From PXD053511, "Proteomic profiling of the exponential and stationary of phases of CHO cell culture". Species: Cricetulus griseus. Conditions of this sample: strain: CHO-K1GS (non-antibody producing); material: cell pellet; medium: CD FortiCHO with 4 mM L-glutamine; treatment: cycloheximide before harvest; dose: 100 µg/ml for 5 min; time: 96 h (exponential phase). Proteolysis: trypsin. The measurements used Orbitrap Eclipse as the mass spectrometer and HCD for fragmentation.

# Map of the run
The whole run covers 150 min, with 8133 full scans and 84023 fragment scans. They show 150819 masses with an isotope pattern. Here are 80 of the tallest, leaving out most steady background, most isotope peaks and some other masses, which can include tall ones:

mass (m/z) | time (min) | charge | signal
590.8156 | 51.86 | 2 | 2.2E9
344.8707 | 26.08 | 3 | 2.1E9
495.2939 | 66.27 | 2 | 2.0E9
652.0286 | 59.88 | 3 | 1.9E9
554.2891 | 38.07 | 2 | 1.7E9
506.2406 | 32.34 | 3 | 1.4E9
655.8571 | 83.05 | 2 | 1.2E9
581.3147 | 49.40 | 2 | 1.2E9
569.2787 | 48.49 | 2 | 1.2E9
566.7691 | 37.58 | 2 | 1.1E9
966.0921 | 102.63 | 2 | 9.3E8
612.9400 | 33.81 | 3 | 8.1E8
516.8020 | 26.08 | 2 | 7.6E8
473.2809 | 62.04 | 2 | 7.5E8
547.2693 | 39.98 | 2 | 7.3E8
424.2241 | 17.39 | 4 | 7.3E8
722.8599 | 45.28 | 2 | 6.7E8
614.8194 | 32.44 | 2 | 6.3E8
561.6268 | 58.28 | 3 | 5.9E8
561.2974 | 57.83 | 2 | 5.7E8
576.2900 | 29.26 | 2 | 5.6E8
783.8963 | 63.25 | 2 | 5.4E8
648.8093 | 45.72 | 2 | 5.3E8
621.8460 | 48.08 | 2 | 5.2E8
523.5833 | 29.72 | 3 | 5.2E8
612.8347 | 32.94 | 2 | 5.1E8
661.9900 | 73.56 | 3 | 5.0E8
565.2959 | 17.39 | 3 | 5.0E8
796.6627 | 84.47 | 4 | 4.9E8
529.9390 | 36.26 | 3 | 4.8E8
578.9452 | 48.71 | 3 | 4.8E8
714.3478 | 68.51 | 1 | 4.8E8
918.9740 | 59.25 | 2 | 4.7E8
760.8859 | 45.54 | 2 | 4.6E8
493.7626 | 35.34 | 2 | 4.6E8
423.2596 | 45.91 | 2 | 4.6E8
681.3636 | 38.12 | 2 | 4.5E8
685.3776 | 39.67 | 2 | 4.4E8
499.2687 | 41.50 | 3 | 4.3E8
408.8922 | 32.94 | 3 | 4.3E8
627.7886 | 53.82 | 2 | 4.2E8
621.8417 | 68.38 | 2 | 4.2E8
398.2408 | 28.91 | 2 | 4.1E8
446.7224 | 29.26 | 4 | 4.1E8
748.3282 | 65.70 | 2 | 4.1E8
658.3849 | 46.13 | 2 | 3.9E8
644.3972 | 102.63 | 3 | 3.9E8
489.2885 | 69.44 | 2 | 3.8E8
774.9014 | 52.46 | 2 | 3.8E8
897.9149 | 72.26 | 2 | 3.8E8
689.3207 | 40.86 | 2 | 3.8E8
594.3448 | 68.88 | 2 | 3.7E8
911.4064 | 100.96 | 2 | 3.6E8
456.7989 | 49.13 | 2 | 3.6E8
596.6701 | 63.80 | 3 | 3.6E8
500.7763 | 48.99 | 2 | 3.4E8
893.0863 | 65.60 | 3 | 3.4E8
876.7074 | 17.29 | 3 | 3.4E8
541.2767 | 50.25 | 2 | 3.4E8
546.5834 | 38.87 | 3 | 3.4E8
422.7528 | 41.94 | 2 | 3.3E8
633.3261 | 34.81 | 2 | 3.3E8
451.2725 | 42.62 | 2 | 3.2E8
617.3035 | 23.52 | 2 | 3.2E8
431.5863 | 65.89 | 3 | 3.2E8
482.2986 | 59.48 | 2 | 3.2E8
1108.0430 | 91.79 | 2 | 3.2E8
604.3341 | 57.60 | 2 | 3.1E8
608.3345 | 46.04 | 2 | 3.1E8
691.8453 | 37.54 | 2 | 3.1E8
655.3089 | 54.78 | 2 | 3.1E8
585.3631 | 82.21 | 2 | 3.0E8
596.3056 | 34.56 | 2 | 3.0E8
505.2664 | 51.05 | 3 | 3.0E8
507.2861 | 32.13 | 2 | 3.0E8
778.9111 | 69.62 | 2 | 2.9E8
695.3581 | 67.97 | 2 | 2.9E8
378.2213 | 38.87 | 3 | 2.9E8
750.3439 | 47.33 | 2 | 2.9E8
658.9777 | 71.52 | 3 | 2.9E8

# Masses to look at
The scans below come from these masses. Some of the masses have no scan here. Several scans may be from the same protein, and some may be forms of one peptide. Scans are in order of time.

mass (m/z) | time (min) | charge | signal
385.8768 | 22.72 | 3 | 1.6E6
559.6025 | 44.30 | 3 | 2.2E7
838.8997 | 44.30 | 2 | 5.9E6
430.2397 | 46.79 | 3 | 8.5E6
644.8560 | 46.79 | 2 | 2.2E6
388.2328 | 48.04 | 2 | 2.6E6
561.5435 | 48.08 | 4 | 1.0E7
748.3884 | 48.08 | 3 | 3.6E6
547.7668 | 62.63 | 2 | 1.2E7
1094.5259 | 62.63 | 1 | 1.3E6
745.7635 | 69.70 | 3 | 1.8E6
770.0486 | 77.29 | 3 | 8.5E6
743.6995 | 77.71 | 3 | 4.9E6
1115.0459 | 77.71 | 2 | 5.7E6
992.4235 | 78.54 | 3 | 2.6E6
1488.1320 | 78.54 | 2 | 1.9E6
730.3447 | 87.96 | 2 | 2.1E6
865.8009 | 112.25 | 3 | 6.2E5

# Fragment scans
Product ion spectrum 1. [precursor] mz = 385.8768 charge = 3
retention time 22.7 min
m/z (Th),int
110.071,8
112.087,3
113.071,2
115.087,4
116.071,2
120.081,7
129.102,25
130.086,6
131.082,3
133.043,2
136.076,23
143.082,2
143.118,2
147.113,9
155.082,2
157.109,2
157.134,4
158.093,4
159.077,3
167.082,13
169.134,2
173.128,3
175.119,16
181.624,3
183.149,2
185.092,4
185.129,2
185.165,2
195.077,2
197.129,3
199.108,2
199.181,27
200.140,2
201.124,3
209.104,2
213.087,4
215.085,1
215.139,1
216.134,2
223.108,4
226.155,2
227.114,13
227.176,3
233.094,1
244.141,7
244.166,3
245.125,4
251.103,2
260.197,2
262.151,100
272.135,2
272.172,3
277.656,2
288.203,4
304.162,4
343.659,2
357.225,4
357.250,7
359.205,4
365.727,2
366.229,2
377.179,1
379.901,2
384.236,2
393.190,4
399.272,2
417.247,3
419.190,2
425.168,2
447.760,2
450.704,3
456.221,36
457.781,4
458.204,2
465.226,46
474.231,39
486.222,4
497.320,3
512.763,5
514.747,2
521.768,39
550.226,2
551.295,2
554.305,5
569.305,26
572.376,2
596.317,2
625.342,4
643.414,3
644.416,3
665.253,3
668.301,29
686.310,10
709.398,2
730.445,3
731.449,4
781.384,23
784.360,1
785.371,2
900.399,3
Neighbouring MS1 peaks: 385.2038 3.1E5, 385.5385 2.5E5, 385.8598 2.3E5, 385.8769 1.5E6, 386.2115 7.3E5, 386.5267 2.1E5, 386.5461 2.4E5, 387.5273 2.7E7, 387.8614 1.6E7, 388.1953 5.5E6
Top candidate: LLSRPDPDSR
Estimated confidence: secure, 99%
From: RNA helicase (Ddx28, G3HKW3)
Fragment annotation:
ion	m/z
imm(R-NH3)	112.087
y1-H2O	157.109
y1-NH3	158.093
int. LS-CO	173.128
y1	175.119
int. PD-CO	185.092
a2	199.181
int. LS	201.124
int. PD	213.087
b2	227.176
y2-H2O	244.141
y2-NH3	245.125
y2	262.151
y6++	343.659
int. LSR	357.225
y3	377.179
int. PDPD	425.168
y4-H2O	456.221
y8++	465.226
y4	474.231
y9-H2O++	512.763
y9++	521.768
y6-H2O	668.301
y6	686.310
Probably co-isolated: LAADC(+57.02)AHELR, 3+, precursor 385.86. Ions: b2 185.129, y2 288.203, y3 417.247, y4 554.305, y5 625.342, y6 785.371, y7 900.399

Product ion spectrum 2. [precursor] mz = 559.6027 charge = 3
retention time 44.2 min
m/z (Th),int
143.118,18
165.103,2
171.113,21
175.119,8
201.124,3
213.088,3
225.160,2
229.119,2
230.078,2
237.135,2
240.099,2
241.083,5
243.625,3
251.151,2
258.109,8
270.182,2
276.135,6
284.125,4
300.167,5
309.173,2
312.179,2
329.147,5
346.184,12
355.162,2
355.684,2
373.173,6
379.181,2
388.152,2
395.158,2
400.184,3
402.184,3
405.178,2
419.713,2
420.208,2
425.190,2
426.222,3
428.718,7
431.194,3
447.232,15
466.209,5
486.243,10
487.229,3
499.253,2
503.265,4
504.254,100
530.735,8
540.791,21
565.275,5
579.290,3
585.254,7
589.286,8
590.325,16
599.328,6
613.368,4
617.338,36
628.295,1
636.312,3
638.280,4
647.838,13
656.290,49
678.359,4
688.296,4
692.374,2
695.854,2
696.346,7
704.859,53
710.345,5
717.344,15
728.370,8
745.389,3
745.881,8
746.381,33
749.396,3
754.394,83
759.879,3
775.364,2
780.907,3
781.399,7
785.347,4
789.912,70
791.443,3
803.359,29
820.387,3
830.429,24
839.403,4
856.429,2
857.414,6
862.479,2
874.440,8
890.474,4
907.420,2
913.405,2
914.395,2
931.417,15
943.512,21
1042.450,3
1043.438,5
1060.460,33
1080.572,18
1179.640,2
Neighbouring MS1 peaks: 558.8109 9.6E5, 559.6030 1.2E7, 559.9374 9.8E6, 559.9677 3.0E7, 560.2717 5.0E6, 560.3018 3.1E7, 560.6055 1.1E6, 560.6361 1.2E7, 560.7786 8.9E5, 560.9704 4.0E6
Top candidate: KDEPDAFQELGTGNR
Estimated confidence: secure, 99%
From: Prolyl 4-hydroxylase subunit alpha-1 (P4ha1, A0A8C2LLS9)
Fragment annotation:
ion	m/z
y1	175.119
int. PD	213.088
int. QE-H2O	240.099
y5-H2O++	243.625
int. QE	258.109
int. FQ	276.135
b5-H2O++	284.125
y6-H2O++	300.167
y6++	309.173
y3	346.184
b3-H2O	355.162
b3	373.173
b7++	402.184
int. FQE	405.178
y8-H2O++	428.718
int. PDAF	431.194
y4	447.232
b8++	466.209
y5-H2O	486.243
y5-NH3	487.229
y5	504.254
b9++	530.735
b5	585.254
y6-H2O	599.328
y6	617.338
a6	628.295
b6-H2O	638.280
b6	656.290
int. PDAFQE	688.296
y13++	717.344
y7-H2O	728.370
y7	746.381
a7	775.364
b7-H2O	785.347
b7	803.359
y8-H2O	856.429
y8-NH3	857.414
y8	874.440
b8-H2O	913.405
b8-NH3	914.395
b8	931.417
b9-H2O	1042.450
b9-NH3	1043.438
b9	1060.460
Probably co-isolated: VAVNDVHLLQYNHR, 3+, precursor 559.97. Ions: b2 171.113, b3 270.182, y2 312.179, y3 426.222, b5 499.253, y4 589.286, y6 830.429, y7 943.512, y8 1080.572, y9 1179.640

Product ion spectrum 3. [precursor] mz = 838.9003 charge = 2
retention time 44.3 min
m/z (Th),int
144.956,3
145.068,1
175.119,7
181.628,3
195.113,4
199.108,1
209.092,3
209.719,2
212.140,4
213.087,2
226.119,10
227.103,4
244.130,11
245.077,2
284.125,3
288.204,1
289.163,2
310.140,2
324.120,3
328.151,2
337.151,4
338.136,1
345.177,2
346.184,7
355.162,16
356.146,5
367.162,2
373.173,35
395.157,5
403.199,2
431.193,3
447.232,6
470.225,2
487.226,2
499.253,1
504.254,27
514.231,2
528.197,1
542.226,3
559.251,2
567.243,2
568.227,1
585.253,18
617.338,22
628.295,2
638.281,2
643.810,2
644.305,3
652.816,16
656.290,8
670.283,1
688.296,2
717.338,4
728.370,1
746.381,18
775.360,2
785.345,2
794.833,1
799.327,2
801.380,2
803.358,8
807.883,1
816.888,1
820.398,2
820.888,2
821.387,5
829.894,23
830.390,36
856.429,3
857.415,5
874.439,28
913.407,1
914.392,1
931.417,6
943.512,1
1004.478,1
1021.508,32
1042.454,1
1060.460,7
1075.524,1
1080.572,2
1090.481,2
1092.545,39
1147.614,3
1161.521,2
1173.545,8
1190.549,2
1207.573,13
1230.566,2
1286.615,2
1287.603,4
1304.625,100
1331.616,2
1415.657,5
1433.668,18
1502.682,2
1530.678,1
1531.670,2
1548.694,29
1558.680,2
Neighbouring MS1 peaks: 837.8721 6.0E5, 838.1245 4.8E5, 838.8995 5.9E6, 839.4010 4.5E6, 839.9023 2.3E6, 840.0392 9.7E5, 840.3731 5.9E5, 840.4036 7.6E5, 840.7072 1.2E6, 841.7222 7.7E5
Same neutral mass as scan 2, in a different charge state and at about the same time. Recurring here: scan 2's y1, y3, y4, y5, y6, y7, y8 and y13++.
Top candidate: KDEPDAFQELGTGNR
Estimated confidence: secure, 99%
From: Prolyl 4-hydroxylase subunit alpha-1 (P4ha1, A0A8C2LLS9)
Fragment annotation:
ion	m/z
y1	175.119
int. PD	213.087
b2-H2O	226.119
b2-NH3	227.103
b2	244.130
int. DE	245.077
int. PDA	284.125
y2	289.163
a3	345.177
y3	346.184
b3-H2O	355.162
b3-NH3	356.146
b3	373.173
int. PDAF	431.193
y4	447.232
b4	470.225
y5-NH3	487.226
y5	504.254
int. PDAFQ	559.251
b5-H2O	567.243
b5-NH3	568.227
b5	585.253
y6	617.338
a6	628.295
b6-H2O	638.281
y12-H2O++	643.810
y12-NH3++	644.305
y12++	652.816
b6	656.290
int. PDAFQE	688.296
y13++	717.338
y7-H2O	728.370
y7	746.381
a7	775.360
b7-H2O	785.345
b7	803.358
precursor-H2O++	829.894
precursor-NH3++	830.390
y8-H2O	856.429
y8-NH3	857.415
y8	874.439
b8-H2O	913.407
b8-NH3	914.392
b8	931.417
y9-NH3	1004.478
y9	1021.508
b9-H2O	1042.454
b9	1060.460
y10-NH3	1075.524
y10	1092.545
b10	1173.545
y11-NH3	1190.549
y11	1207.573
b11	1230.566
y12-H2O	1286.615
y12-NH3	1287.603
y12	1304.625
b12	1331.616
y13-H2O	1415.657
y13	1433.668
b14	1502.682
y14-H2O	1530.678
y14-NH3	1531.670
y14	1548.694

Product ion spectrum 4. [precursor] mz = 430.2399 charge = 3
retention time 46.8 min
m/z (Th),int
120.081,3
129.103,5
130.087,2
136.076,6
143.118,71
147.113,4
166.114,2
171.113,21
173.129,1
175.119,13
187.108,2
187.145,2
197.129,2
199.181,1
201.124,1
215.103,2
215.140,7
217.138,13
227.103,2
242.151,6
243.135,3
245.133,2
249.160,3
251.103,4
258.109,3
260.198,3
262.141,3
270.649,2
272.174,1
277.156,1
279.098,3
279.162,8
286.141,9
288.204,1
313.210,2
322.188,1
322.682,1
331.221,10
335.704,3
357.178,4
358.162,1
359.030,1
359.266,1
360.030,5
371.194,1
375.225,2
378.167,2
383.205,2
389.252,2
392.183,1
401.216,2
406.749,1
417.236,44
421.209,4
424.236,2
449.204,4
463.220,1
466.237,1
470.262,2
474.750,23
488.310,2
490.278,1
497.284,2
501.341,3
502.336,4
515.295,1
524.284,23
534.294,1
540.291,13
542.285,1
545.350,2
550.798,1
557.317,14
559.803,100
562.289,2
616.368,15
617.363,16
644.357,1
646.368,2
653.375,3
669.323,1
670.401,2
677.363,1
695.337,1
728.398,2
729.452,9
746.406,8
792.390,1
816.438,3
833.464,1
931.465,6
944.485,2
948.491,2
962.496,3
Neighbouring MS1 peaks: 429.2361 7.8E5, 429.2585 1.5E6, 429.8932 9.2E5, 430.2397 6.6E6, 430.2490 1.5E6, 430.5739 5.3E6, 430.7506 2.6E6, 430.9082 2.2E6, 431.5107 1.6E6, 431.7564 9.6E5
Top candidate: GIAVDYLPERR
Estimated confidence: secure, 99%
From: Prolyl 4-hydroxylase subunit alpha-1 (P4ha1, A0A8C2LLS9)
Fragment annotation:
ion	m/z
imm(Y)	136.076
a2	143.118
y2++	166.114
b2	171.113
y1	175.119
int. VD-CO	187.108
int. VD	215.103
int. PE	227.103
b3	242.151
int. YL-CO	249.160
int. DY-CO	251.103
y4-NH3++	270.649
int. YL	277.156
int. DY	279.098
y4++	279.162
int. AVD	286.141
y2-H2O	313.210
y2	331.221
y5++	335.704
int. VDY	378.167
int. PER	383.205
int. DYL	392.183
y6++	417.236
precursor-H2O+++	424.236
int. AVDY	449.204
y7-NH3++	466.237
y7++	474.750
y8++	524.284
y4-NH3	540.291
y9-H2O++	550.798
y4	557.317
y9++	559.803
y5-NH3	653.375
y5	670.401
y6-NH3	816.438
y6	833.464
y7-NH3	931.465
y7	948.491
Probably co-isolated: LEDLTLR, 2+, precursor 430.25. Ions: b2 243.135, y2 288.204, b3 358.162, y3 389.252, y4 502.336, y5 617.363, y6 746.406

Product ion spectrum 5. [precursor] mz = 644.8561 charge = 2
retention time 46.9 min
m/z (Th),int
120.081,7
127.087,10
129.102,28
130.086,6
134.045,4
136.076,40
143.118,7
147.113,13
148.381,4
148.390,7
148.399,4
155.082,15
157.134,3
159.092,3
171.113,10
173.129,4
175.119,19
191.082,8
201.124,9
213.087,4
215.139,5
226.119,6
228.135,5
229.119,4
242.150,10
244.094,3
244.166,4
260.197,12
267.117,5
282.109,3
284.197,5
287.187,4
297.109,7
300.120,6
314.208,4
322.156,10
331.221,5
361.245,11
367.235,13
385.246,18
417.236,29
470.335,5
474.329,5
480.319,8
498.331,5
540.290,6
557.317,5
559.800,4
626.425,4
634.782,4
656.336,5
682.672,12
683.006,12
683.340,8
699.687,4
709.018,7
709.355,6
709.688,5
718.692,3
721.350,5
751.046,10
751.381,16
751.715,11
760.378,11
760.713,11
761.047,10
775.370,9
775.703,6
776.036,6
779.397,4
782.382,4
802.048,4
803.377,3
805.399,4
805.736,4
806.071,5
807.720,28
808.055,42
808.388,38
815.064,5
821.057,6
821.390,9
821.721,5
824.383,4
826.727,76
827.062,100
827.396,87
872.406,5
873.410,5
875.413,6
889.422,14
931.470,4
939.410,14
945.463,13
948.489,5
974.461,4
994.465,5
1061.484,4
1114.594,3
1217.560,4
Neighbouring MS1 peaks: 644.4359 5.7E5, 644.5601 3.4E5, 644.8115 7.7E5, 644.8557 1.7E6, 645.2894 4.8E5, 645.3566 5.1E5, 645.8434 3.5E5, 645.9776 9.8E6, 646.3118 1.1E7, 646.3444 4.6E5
The same neutral mass as scan 4, at another charge and at about the same time. Recurring here: that scan's b2, b3, y1, y2, y4, y6++, y7 and y9++.
Top candidate: GIAVDYLPERR
Estimated confidence: probable, 90%
From: Prolyl 4-hydroxylase subunit alpha-1 (P4ha1, A0A8C2LLS9)
Fragment annotation:
ion	m/z
imm(Y)	136.076
a2	143.118
b2	171.113
y1	175.119
b3	242.150
y2	331.221
y6++	417.236
y4-NH3	540.290
y4	557.317
y9++	559.800
y7-NH3	931.470
y7	948.489
b10	1114.594

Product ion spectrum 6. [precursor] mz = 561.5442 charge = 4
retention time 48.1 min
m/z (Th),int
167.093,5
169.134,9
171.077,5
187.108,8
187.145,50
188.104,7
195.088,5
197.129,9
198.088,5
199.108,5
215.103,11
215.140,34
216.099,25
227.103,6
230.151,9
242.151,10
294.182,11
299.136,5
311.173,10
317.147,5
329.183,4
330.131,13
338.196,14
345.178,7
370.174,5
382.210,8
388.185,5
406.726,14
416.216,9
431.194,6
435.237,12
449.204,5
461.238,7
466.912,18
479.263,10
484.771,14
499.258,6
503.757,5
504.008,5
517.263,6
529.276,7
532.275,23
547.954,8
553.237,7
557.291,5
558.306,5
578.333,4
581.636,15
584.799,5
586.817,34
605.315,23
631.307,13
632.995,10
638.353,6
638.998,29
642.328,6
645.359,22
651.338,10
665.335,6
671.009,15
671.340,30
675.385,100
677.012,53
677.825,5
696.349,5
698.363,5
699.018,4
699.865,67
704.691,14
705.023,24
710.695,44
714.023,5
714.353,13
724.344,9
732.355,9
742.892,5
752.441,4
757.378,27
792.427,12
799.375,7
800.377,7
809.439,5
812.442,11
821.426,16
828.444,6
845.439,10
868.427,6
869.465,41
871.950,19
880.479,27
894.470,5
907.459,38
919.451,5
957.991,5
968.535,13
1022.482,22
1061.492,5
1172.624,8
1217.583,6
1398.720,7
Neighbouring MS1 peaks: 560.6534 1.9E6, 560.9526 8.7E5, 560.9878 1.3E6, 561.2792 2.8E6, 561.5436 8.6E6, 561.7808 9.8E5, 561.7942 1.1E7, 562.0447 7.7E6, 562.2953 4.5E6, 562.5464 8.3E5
Top candidate: LTNTATKDPEGFVGHPVNAFK
Estimated confidence: secure, 99%
From: Prolyl 4-hydroxylase subunit alpha-1 (P4ha1, A0A8C2LLS9)
Fragment annotation:
ion	m/z
int. GH-CO	167.093
a2	187.145
int. TN-CO	188.104
int. GH	195.088
b2-H2O	197.129
int. TN-H2O	198.088
int. PE-CO	199.108
b2	215.140
int. TN	216.099
int. PE	227.103
int. TK	230.151
y2	294.182
int. TNT-H2O	299.136
b3-H2O	311.173
int. TNT	317.147
b3	329.183
y6++	338.196
int. TKD	345.178
int. PVNA	382.210
int. TNTA	388.185
y7++	406.726
int. ATKD	416.216
int. PEGF	431.194
y8++	435.237
y13+++	466.912
y4	479.263
y9++	484.771
int. PVNAF	529.276
y15+++	547.954
precursor-NH3++++	557.291
y10++	558.306
y5	578.333
y16+++	581.636
y11++	586.817
y17+++	605.315
y18+++	638.998
y12-H2O++	642.328
y12++	651.338
y6	675.385
y19+++	677.012
y13++	699.865
y20+++	710.695
y14++	757.378
y7	812.442
y15++	821.426
b8	845.439
y8	869.465
y16++	871.950
y18++	957.991
y9	968.535
y11	1172.624
y13	1398.720

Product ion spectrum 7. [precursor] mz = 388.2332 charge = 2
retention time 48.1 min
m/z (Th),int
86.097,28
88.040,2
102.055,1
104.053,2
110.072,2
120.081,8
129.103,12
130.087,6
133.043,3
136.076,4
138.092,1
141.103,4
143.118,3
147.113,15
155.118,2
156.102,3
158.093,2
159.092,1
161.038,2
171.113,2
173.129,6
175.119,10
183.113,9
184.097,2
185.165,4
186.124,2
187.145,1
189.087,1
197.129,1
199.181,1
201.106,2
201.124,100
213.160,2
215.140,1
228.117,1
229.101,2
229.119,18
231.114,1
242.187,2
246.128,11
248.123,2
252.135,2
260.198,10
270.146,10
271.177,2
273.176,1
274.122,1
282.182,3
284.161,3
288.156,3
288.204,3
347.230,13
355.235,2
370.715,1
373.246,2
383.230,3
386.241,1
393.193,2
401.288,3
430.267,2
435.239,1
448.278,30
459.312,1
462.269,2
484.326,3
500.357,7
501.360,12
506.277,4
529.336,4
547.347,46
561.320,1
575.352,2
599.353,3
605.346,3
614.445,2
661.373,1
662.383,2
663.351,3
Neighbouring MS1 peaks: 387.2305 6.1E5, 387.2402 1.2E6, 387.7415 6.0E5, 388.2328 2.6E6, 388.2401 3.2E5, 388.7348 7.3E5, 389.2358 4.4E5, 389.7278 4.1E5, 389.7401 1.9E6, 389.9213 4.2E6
Top candidate: DLVTSLK
Estimated confidence: secure, 99%
From: Prolyl 4-hydroxylase subunit alpha-1 (P4ha1, A0A8C2LLS9)
Fragment annotation:
ion	m/z
imm(L/I)	86.097
a1	88.040
y1-H2O	129.103
y1-NH3	130.087
y1	147.113
int. LV-CO	185.165
int. TS	189.087
a2	201.124
int. LV	213.160
b2	229.119
y2-H2O	242.187
y2	260.198
int. VTS-H2O	270.146
int. VTS	288.156
y3	347.230
y4-H2O	430.267
y4	448.278
y5-H2O	529.336
y5	547.347

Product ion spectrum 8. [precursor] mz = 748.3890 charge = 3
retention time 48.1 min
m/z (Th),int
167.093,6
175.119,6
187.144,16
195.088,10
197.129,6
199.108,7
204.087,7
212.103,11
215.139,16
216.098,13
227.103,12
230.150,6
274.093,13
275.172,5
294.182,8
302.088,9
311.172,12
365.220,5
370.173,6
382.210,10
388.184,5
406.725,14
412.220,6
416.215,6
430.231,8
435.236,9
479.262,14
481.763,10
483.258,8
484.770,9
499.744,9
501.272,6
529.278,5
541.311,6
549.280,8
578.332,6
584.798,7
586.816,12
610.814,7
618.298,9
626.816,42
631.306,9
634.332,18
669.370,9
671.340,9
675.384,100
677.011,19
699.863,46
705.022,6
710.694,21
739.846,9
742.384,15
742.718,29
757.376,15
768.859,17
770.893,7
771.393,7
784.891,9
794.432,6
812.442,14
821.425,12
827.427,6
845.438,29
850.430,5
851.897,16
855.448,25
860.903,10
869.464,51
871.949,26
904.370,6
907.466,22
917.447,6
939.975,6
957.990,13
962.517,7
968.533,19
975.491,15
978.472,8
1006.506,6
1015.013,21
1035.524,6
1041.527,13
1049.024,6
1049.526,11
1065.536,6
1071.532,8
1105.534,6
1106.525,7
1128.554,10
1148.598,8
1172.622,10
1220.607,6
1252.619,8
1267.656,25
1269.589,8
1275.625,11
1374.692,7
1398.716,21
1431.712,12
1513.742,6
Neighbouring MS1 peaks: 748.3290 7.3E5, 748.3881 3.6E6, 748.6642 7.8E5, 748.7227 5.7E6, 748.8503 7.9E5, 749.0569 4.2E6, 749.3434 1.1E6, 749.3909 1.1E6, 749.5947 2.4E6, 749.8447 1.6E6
Same neutral mass as scan 6, at another charge and at about the same time. The peaks in common include scan 6's y13, y13++, y14++, y15++, y16++, y18++, y19+++ and y20+++.
Top candidate: LTNTATKDPEGFVGHPVNAFK
Estimated confidence: secure, 99%
From: Prolyl 4-hydroxylase subunit alpha-1 (P4ha1, A0A8C2LLS9)
Fragment annotation:
ion	m/z
int. GH-CO	167.093
a2	187.144
int. GH	195.088
b2-H2O	197.129
int. PE-CO	199.108
b2	215.139
int. TN	216.098
int. PE	227.103
int. TK	230.150
y2	294.182
b3-H2O	311.172
y3	365.220
int. PVNA	382.210
int. TNTA	388.184
y7++	406.725
b4-H2O	412.220
int. ATKD	416.215
b4	430.231
y8++	435.236
y4	479.262
b5-H2O	483.258
y9++	484.770
b5	501.272
int. PVNAF	529.278
y5	578.332
y11++	586.816
y6	675.384
y19+++	677.011
y13++	699.863
y20+++	710.694
precursor-H2O+++	742.384
precursor-NH3+++	742.718
y14++	757.376
b15++	784.891
y7	812.442
y15++	821.425
b8-H2O	827.427
b8	845.438
y8	869.464
y16++	871.949
y17++	907.466
b18++	939.975
y18++	957.990
y9	968.533
b19++	975.491
y19-NH3++	1006.506
y19++	1015.013
b20++	1049.024
b20++ isotope	1049.526
y20++	1065.536
b10	1071.532
b11	1128.554
y11	1172.622
b12	1275.625
b13	1374.692
y13	1398.716
b14	1431.712
y14	1513.742

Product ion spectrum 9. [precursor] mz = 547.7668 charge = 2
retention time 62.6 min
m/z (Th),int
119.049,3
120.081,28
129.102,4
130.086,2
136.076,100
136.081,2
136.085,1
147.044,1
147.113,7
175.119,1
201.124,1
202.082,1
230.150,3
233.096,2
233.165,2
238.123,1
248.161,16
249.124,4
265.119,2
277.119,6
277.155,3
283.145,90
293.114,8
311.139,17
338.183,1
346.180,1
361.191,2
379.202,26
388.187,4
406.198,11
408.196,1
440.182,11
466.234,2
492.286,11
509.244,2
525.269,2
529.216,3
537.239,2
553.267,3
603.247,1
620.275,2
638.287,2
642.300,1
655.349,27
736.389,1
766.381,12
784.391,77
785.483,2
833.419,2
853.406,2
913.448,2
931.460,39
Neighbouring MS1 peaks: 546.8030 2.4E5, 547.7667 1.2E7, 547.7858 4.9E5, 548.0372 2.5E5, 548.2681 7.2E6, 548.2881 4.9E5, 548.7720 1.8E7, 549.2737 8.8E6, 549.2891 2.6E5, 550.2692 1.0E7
Top candidate: YFEYIMTK
Estimated confidence: secure, 99%
From: Prolyl 4-hydroxylase subunit alpha-1 (P4ha1, A0A8C2LLS9)
Fragment annotation:
ion	m/z
imm(F)	120.081
y1-H2O	129.102
y1-NH3	130.086
imm(Y)	136.076
y1	147.113
y2-H2O	230.150
int. MT	233.096
y2	248.161
int. FE-CO	249.124
int. EY-CO	265.119
int. FE	277.119
int. YI	277.155
a2	283.145
int. EY	293.114
b2	311.139
int. IMT	346.180
y3-H2O	361.191
y3	379.202
int. EYI-H2O	388.187
int. EYI	406.198
int. YIM	408.196
b3	440.182
y7++	466.234
y4	492.286
int. YIMT	509.244
int. EYIM	537.239
int. FEYI	553.267
b4	603.247
y5	655.349
y6-H2O	766.381
y6	784.391
y7-H2O	913.448
y7	931.460

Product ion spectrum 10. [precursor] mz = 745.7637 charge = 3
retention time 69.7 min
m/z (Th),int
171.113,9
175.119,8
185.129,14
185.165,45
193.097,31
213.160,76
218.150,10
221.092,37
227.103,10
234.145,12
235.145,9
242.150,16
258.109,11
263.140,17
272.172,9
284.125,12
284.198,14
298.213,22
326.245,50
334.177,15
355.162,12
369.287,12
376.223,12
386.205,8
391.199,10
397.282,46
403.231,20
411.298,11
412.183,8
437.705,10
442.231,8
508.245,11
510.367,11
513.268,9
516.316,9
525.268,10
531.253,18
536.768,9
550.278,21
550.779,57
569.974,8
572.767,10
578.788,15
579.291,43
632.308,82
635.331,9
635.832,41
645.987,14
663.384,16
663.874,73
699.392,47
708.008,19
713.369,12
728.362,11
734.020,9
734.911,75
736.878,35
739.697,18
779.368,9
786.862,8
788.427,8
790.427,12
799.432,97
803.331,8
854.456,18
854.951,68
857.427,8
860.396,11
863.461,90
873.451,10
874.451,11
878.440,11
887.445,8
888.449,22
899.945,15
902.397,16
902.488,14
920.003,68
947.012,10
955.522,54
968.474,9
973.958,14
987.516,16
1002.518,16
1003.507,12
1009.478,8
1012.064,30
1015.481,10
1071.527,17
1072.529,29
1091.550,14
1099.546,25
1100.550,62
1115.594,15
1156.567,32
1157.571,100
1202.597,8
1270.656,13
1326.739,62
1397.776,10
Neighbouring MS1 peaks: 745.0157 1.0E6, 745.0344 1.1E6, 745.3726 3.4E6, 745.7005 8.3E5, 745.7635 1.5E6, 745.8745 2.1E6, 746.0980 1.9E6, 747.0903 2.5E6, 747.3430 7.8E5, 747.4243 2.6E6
Top candidate: VLLALQEAAPEVVRPTSVQSK
Estimated confidence: secure, 99%
From: RNA helicase (Ddx28, G3HKW3)
Fragment annotation:
ion	m/z
int. LA	185.129
a2	185.165
b2	213.160
int. PE	227.103
y2	234.145
int. LQ	242.150
int. QE	258.109
int. LLA	298.213
b3	326.245
a4	369.287
b4	397.282
int. LLAL	411.298
int. ALQE	442.231
b5	510.367
int. PTSVQ	513.268
y12++	663.874
y13++	699.392
y14++	734.911
y15-H2O++	790.427
y15++	799.432
y16-H2O++	854.456
y16-NH3++	854.951
y16++	863.461
y17++	920.003
y18-NH3++	947.012
y18++	955.522
y19++	1012.064
y12	1326.739
y13	1397.776
Probably co-isolated: GYLGPEQLPDC(+57.02)LK, 2+, precursor 745.37. Ions: b2 221.092, b3 334.177, b4 391.199, y5 632.308, y7 873.451, y9 1099.546, y10 1156.567

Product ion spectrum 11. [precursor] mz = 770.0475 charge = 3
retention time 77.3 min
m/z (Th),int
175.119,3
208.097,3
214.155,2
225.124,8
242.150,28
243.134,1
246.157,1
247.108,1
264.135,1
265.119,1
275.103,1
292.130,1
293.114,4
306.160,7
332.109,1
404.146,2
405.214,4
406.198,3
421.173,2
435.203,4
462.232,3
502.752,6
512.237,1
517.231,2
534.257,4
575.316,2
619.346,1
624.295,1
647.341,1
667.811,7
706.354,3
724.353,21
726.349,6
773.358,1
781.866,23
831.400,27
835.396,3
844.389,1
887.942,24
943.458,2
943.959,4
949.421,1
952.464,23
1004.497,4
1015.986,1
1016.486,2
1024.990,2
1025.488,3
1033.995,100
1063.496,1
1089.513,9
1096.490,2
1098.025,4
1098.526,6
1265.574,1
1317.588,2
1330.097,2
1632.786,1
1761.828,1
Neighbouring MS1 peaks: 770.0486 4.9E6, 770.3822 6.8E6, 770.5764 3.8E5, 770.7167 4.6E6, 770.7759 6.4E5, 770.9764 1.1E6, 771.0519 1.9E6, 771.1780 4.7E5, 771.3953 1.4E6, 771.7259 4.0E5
Top candidate: IQYELVDISQDNALRDEMR
Estimated confidence: secure, 99%
From: SH3 domain-binding glutamic acid-rich-like protein (Sh3bgrl3, G3I3D5)
Fragment annotation:
ion	m/z
y1	175.119
a2	214.155
b2-NH3	225.124
b2	242.150
int. EL	243.134
int. QY-CO	264.135
int. YE-CO	265.119
int. YE-H2O	275.103
int. QY	292.130
int. YE	293.114
y2	306.160
b3	405.214
int. YEL	406.198
int. QYE	421.173
y3	435.203
y8++	502.752
b4-NH3	517.231
b4	534.257
a5	619.346
y10++	624.295
b5	647.341
y11++	667.811
y12++	724.353
y13-NH3++	773.358
y13++	781.866
y14++	831.400
y15++	887.942
y16-H2O++	943.458
y16-NH3++	943.959
y16++	952.464
y8	1004.497
y17-H2O++	1024.990
y17-NH3++	1025.488
y17++	1033.995
y18-NH3++	1089.513
y18++	1098.025
y18++ isotope	1098.526
y11-NH3	1317.588
Probably co-isolated: LKPGEIDPNPETKPARPDPIDMDEDELEMLSEAR, 5+, precursor 770.38. Ions: y2 246.157, y4 462.232, y5 575.316, y6 706.354, y7 835.396

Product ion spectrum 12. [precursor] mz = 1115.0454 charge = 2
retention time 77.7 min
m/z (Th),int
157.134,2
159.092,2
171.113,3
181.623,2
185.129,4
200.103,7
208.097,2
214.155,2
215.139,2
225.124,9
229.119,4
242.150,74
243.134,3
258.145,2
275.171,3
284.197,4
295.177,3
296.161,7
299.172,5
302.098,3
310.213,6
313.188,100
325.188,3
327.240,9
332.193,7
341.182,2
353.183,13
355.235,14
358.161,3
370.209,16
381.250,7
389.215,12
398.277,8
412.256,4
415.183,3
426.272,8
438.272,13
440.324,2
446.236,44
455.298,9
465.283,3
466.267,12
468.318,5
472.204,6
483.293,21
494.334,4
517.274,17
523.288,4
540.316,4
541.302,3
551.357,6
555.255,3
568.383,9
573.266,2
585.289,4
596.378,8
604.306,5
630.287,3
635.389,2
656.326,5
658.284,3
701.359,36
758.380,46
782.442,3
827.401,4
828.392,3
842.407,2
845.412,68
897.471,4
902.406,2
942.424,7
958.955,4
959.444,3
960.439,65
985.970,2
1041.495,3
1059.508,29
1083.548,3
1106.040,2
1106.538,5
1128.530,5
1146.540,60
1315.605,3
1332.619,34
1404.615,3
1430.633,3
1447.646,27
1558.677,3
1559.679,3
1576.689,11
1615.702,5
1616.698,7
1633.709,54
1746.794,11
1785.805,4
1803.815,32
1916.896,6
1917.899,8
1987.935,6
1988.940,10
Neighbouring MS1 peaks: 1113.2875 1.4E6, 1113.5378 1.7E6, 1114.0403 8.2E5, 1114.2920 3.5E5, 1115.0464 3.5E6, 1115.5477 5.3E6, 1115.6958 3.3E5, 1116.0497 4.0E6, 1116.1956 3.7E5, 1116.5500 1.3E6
Top candidate: IQALGLGEDWSVDSGPSAGGGQK
Estimated confidence: secure, 99%
From: Procollagen-lysine,2-oxoglutarate 5-dioxygenase 1 (Plod1, A0A9J7GPM7)
Fragment annotation:
ion	m/z
int. AL-CO	157.134
imm(W)	159.092
int. LG	171.113
int. AL	185.129
int. QA	200.103
a2	214.155
b2-NH3	225.124
b2	242.150
y2-NH3	258.145
y2	275.171
int. LGL	284.197
b3-H2O	295.177
b3-NH3	296.161
int. GED	302.098
b3	313.188
y3	332.193
int. ALGL	355.235
int. QALG	370.209
y4	389.215
a4	398.277
int. LGED	415.183
b4	426.272
y5	446.236
a5	455.298
b5-H2O	465.283
b5-NH3	466.267
b5	483.293
y6	517.274
a6	568.383
b6	596.378
y7	604.306
b7-H2O	635.389
y8	701.359
y9	758.380
b8	782.442
y10-H2O	827.401
y10-NH3	828.392
y10	845.412
b9	897.471
y19++	902.406
y11-H2O	942.424
y20++	958.955
y11	960.439
y12-H2O	1041.495
y12	1059.508
b10	1083.548
precursor-H2O++	1106.040
precursor-NH3++	1106.538
y13-H2O	1128.530
y13	1146.540
y14-NH3	1315.605
y14	1332.619
y15	1447.646
y16-H2O	1558.677
y16-H2O isotope	1559.679
y16	1576.689
y17-H2O	1615.702
y17-NH3	1616.698
y17	1633.709
y18	1746.794
y19-H2O	1785.805
y19	1803.815
y20	1916.896
y20 isotope	1917.899
y21	1987.935
y21 isotope	1988.940

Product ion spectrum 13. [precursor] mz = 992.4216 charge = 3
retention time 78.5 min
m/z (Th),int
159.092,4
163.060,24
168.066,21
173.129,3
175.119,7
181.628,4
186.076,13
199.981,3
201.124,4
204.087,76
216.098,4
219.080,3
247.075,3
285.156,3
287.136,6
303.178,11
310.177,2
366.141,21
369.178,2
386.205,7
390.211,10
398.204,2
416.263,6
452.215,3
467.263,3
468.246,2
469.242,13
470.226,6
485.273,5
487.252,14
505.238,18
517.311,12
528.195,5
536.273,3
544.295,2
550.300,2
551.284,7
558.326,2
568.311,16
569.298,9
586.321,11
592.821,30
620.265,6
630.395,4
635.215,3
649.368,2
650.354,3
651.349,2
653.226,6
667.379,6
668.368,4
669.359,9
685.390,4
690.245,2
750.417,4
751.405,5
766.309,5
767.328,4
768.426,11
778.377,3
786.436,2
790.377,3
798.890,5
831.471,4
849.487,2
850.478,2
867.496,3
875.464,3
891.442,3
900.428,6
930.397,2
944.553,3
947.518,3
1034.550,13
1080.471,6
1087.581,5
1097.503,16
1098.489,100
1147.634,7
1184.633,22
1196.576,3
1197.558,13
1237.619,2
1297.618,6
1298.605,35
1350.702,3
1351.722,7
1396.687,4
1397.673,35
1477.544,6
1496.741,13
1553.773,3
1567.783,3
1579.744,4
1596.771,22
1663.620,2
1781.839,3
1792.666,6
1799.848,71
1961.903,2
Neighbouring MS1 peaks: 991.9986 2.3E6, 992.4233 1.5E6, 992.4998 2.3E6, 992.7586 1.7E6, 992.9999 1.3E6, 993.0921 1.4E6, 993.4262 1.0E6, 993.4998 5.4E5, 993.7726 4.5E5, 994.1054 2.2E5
Top candidate: DMSDGFISN(+1378.48)LTIQR
Estimated confidence: probable, 90%
From: Prolyl 4-hydroxylase subunit alpha-1 (P4ha1, A0A8C2LLS9)
Fragment annotation:
ion	m/z
ox HexNAc-2H2O	168.066
y1	175.119
ox HexNAc-H2O	186.076
ox HexNAc	204.087
a2	219.080
b2	247.075
y2	303.178
ox HexHexNAc	366.141
y3	416.263
y4	517.311
ox Hex2HexNAc	528.195
y5	630.395
b6-H2O	635.215
b6	653.226
b7	766.309
Y0++	798.890
y7	831.471
Y1++	900.428
y8	944.553
b10	1080.471
y12	1350.702
Y0	1596.771
Y1	1799.848

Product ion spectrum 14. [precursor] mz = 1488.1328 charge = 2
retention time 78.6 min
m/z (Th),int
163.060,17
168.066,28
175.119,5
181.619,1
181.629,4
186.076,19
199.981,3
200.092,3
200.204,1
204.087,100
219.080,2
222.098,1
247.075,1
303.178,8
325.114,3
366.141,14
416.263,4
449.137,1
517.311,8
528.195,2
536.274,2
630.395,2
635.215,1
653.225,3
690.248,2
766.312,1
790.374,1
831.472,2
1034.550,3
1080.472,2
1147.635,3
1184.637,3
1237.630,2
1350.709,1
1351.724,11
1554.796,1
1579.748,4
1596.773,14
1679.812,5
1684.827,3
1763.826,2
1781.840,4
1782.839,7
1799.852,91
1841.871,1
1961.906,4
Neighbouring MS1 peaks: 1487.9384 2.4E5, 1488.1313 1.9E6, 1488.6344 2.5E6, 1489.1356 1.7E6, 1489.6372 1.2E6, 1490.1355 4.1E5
Top candidate: DMSDGFISN(+1378.48)LTIQR
Estimated confidence: probable, 90%
From: Prolyl 4-hydroxylase subunit alpha-1 (P4ha1, A0A8C2LLS9)
Fragment annotation:
ion	m/z
ox HexNAc-2H2O	168.066
y1	175.119
ox HexNAc-H2O	186.076
ox HexNAc	204.087
a2	219.080
b2	247.075
y2	303.178
ox HexHexNAc	366.141
y3	416.263
b4	449.137
y4	517.311
ox Hex2HexNAc	528.195
y5	630.395
b6-H2O	635.215
b6	653.225
b7	766.312
y7	831.472
b10	1080.472
y12	1350.709
Y0	1596.773
Y1	1799.852

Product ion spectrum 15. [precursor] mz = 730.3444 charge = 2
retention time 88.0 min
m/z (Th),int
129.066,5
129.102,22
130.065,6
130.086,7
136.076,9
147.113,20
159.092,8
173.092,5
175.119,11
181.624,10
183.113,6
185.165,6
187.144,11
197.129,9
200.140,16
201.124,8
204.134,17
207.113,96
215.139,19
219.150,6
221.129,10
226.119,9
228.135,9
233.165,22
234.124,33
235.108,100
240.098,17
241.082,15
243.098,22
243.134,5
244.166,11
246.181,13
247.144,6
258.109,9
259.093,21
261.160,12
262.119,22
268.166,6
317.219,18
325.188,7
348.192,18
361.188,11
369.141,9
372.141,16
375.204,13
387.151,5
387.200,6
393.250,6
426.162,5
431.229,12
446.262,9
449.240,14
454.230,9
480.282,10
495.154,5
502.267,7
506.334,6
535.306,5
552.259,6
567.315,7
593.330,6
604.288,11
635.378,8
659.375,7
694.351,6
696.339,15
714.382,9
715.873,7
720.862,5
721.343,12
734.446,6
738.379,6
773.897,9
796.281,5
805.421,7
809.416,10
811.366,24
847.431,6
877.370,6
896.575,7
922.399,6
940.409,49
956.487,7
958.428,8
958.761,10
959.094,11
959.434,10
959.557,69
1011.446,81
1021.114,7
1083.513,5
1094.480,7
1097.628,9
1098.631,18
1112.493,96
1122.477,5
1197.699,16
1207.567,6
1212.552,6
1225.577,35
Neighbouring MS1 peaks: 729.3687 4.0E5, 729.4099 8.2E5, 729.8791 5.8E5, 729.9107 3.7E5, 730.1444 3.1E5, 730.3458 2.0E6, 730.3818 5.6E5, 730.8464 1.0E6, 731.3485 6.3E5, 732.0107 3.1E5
Top candidate: SFLTAEDCFELGK
Estimated confidence: secure, 99%
From: Prolyl 4-hydroxylase subunit alpha-1 (P4ha1, A0A8C2LLS9)
Fragment annotation:
ion	m/z
y1-H2O	129.102
y1-NH3	130.086
y1	147.113
int. TA	173.092
int. LT-CO	187.144
int. LT-H2O	197.129
y2	204.134
a2	207.113
int. LT	215.139
int. FL-CO	233.165
b2	235.108
int. EL	243.134
int. FL	261.160
y3	317.219
b3	348.192
b4-H2O	431.229
y4	446.262
b4	449.240
int. EDCF	495.154
b5-H2O	502.267
y5	593.330
y11-H2O++	604.288
y6	696.339
precursor-H2O++	721.343
y7	811.366
y8-H2O	922.399
y8	940.409
y9	1011.446
y10-H2O	1094.480
y10	1112.493
y11-H2O	1207.567
y11	1225.577

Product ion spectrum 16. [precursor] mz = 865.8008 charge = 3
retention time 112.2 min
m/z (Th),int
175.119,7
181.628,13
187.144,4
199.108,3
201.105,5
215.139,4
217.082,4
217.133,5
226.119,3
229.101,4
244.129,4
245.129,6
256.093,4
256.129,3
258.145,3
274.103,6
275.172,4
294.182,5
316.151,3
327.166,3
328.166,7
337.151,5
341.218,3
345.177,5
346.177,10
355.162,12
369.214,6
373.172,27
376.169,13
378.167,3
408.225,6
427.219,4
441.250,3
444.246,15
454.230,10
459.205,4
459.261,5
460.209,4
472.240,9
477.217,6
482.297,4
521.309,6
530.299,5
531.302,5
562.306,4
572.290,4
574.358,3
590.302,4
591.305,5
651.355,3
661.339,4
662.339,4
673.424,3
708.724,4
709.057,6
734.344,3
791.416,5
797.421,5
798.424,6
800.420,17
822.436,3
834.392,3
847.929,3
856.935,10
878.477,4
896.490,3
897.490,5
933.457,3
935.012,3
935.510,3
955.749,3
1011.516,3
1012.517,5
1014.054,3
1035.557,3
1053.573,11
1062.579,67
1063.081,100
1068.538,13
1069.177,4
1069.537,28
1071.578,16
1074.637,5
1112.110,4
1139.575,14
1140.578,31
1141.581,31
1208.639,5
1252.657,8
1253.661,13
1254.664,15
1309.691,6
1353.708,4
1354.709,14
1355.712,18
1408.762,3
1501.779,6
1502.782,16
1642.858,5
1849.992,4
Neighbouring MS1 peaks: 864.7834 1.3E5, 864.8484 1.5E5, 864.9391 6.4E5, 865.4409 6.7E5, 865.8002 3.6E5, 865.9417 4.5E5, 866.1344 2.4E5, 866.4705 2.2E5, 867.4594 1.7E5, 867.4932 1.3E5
Top candidate: VGSEVPGTIISFVTHPWDVSLVQK
Estimated confidence: secure, 99%
From: RNA helicase (Ddx28, G3HKW3)
Fragment annotation:
ion	m/z
b3-H2O	226.119
b3	244.129
int. GSE-H2O	256.093
int. PGT	256.129
y2-NH3	258.145
int. GSE	274.103
y2	275.172
int. SEV	316.151
int. LVQ	341.218
a4	345.177
b4-H2O	355.162
int. PGTI	369.214
b4	373.172
a5	444.246
b5-H2O	454.230
b5	472.240
int. PGTII	482.297
y5	574.358
y6	673.424
b9-H2O	822.436
y15++	878.477
y16++	935.012
y16++ isotope	935.510
b19++	1011.516
y18++	1014.054
y9-H2O	1053.573
y19++	1062.579
y19++ isotope	1063.081
y9	1071.578
y20++	1112.110
y10	1208.639
y11	1309.691
y12	1408.762
y14	1642.858
Probably co-isolated: MPFTLAGDVFELNFK, 2+, precursor 864.94. Ions: b2 229.101, y2 294.182, b3 376.169, y3 408.225, b4 477.217, y4 521.309, b5 590.302, b6 661.339, y6 797.421, y7 896.490, y9 1068.538, y10 1139.575, y11 1252.657, y12 1353.708

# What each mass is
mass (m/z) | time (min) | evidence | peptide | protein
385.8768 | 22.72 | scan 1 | LLSRPDPDSR | Ddx28
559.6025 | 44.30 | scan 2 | KDEPDAFQELGTGNR | P4ha1
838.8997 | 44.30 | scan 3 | KDEPDAFQELGTGNR | P4ha1
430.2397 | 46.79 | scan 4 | GIAVDYLPERR | P4ha1
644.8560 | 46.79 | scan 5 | GIAVDYLPERR | P4ha1
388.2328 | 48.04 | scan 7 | DLVTSLK | P4ha1
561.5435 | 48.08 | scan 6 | LTNTATKDPEGFVGHPVNAFK | P4ha1
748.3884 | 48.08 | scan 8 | LTNTATKDPEGFVGHPVNAFK | P4ha1
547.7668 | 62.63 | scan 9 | YFEYIMTK | P4ha1
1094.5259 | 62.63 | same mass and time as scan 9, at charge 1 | YFEYIMTK | P4ha1
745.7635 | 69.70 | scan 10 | VLLALQEAAPEVVRPTSVQSK | Ddx28
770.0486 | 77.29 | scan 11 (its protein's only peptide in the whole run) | IQYELVDISQDNALRDEMR | Sh3bgrl3 (rests on one peptide)
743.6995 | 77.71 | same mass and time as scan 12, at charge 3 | IQALGLGEDWSVDSGPSAGGGQK | Plod1
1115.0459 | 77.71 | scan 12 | IQALGLGEDWSVDSGPSAGGGQK | Plod1
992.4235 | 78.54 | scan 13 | DMSDGFISN(+1378.48)LTIQR | P4ha1
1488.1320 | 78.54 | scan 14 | DMSDGFISN(+1378.48)LTIQR | P4ha1
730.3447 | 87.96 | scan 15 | SFLTAEDCFELGK | P4ha1
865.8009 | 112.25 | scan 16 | VGSEVPGTIISFVTHPWDVSLVQK | Ddx28

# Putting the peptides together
- Scans 1, 10 and 16: 3 peptides of RNA helicase (Ddx28, G3HKW3). These scans cover residues 135-155, 188-197 and 489-512 of its 535 residues.
- Scans 2, 3, 4, 5, 6, 7, 8, 9, 13, 14 and 15: 7 peptides of Prolyl 4-hydroxylase subunit alpha-1 (P4ha1, A0A8C2LLS9). These scans cover residues 37-43, 66-86, 105-118, 160-172, 247-254, 277-287 and 435-449 of its 534 residues.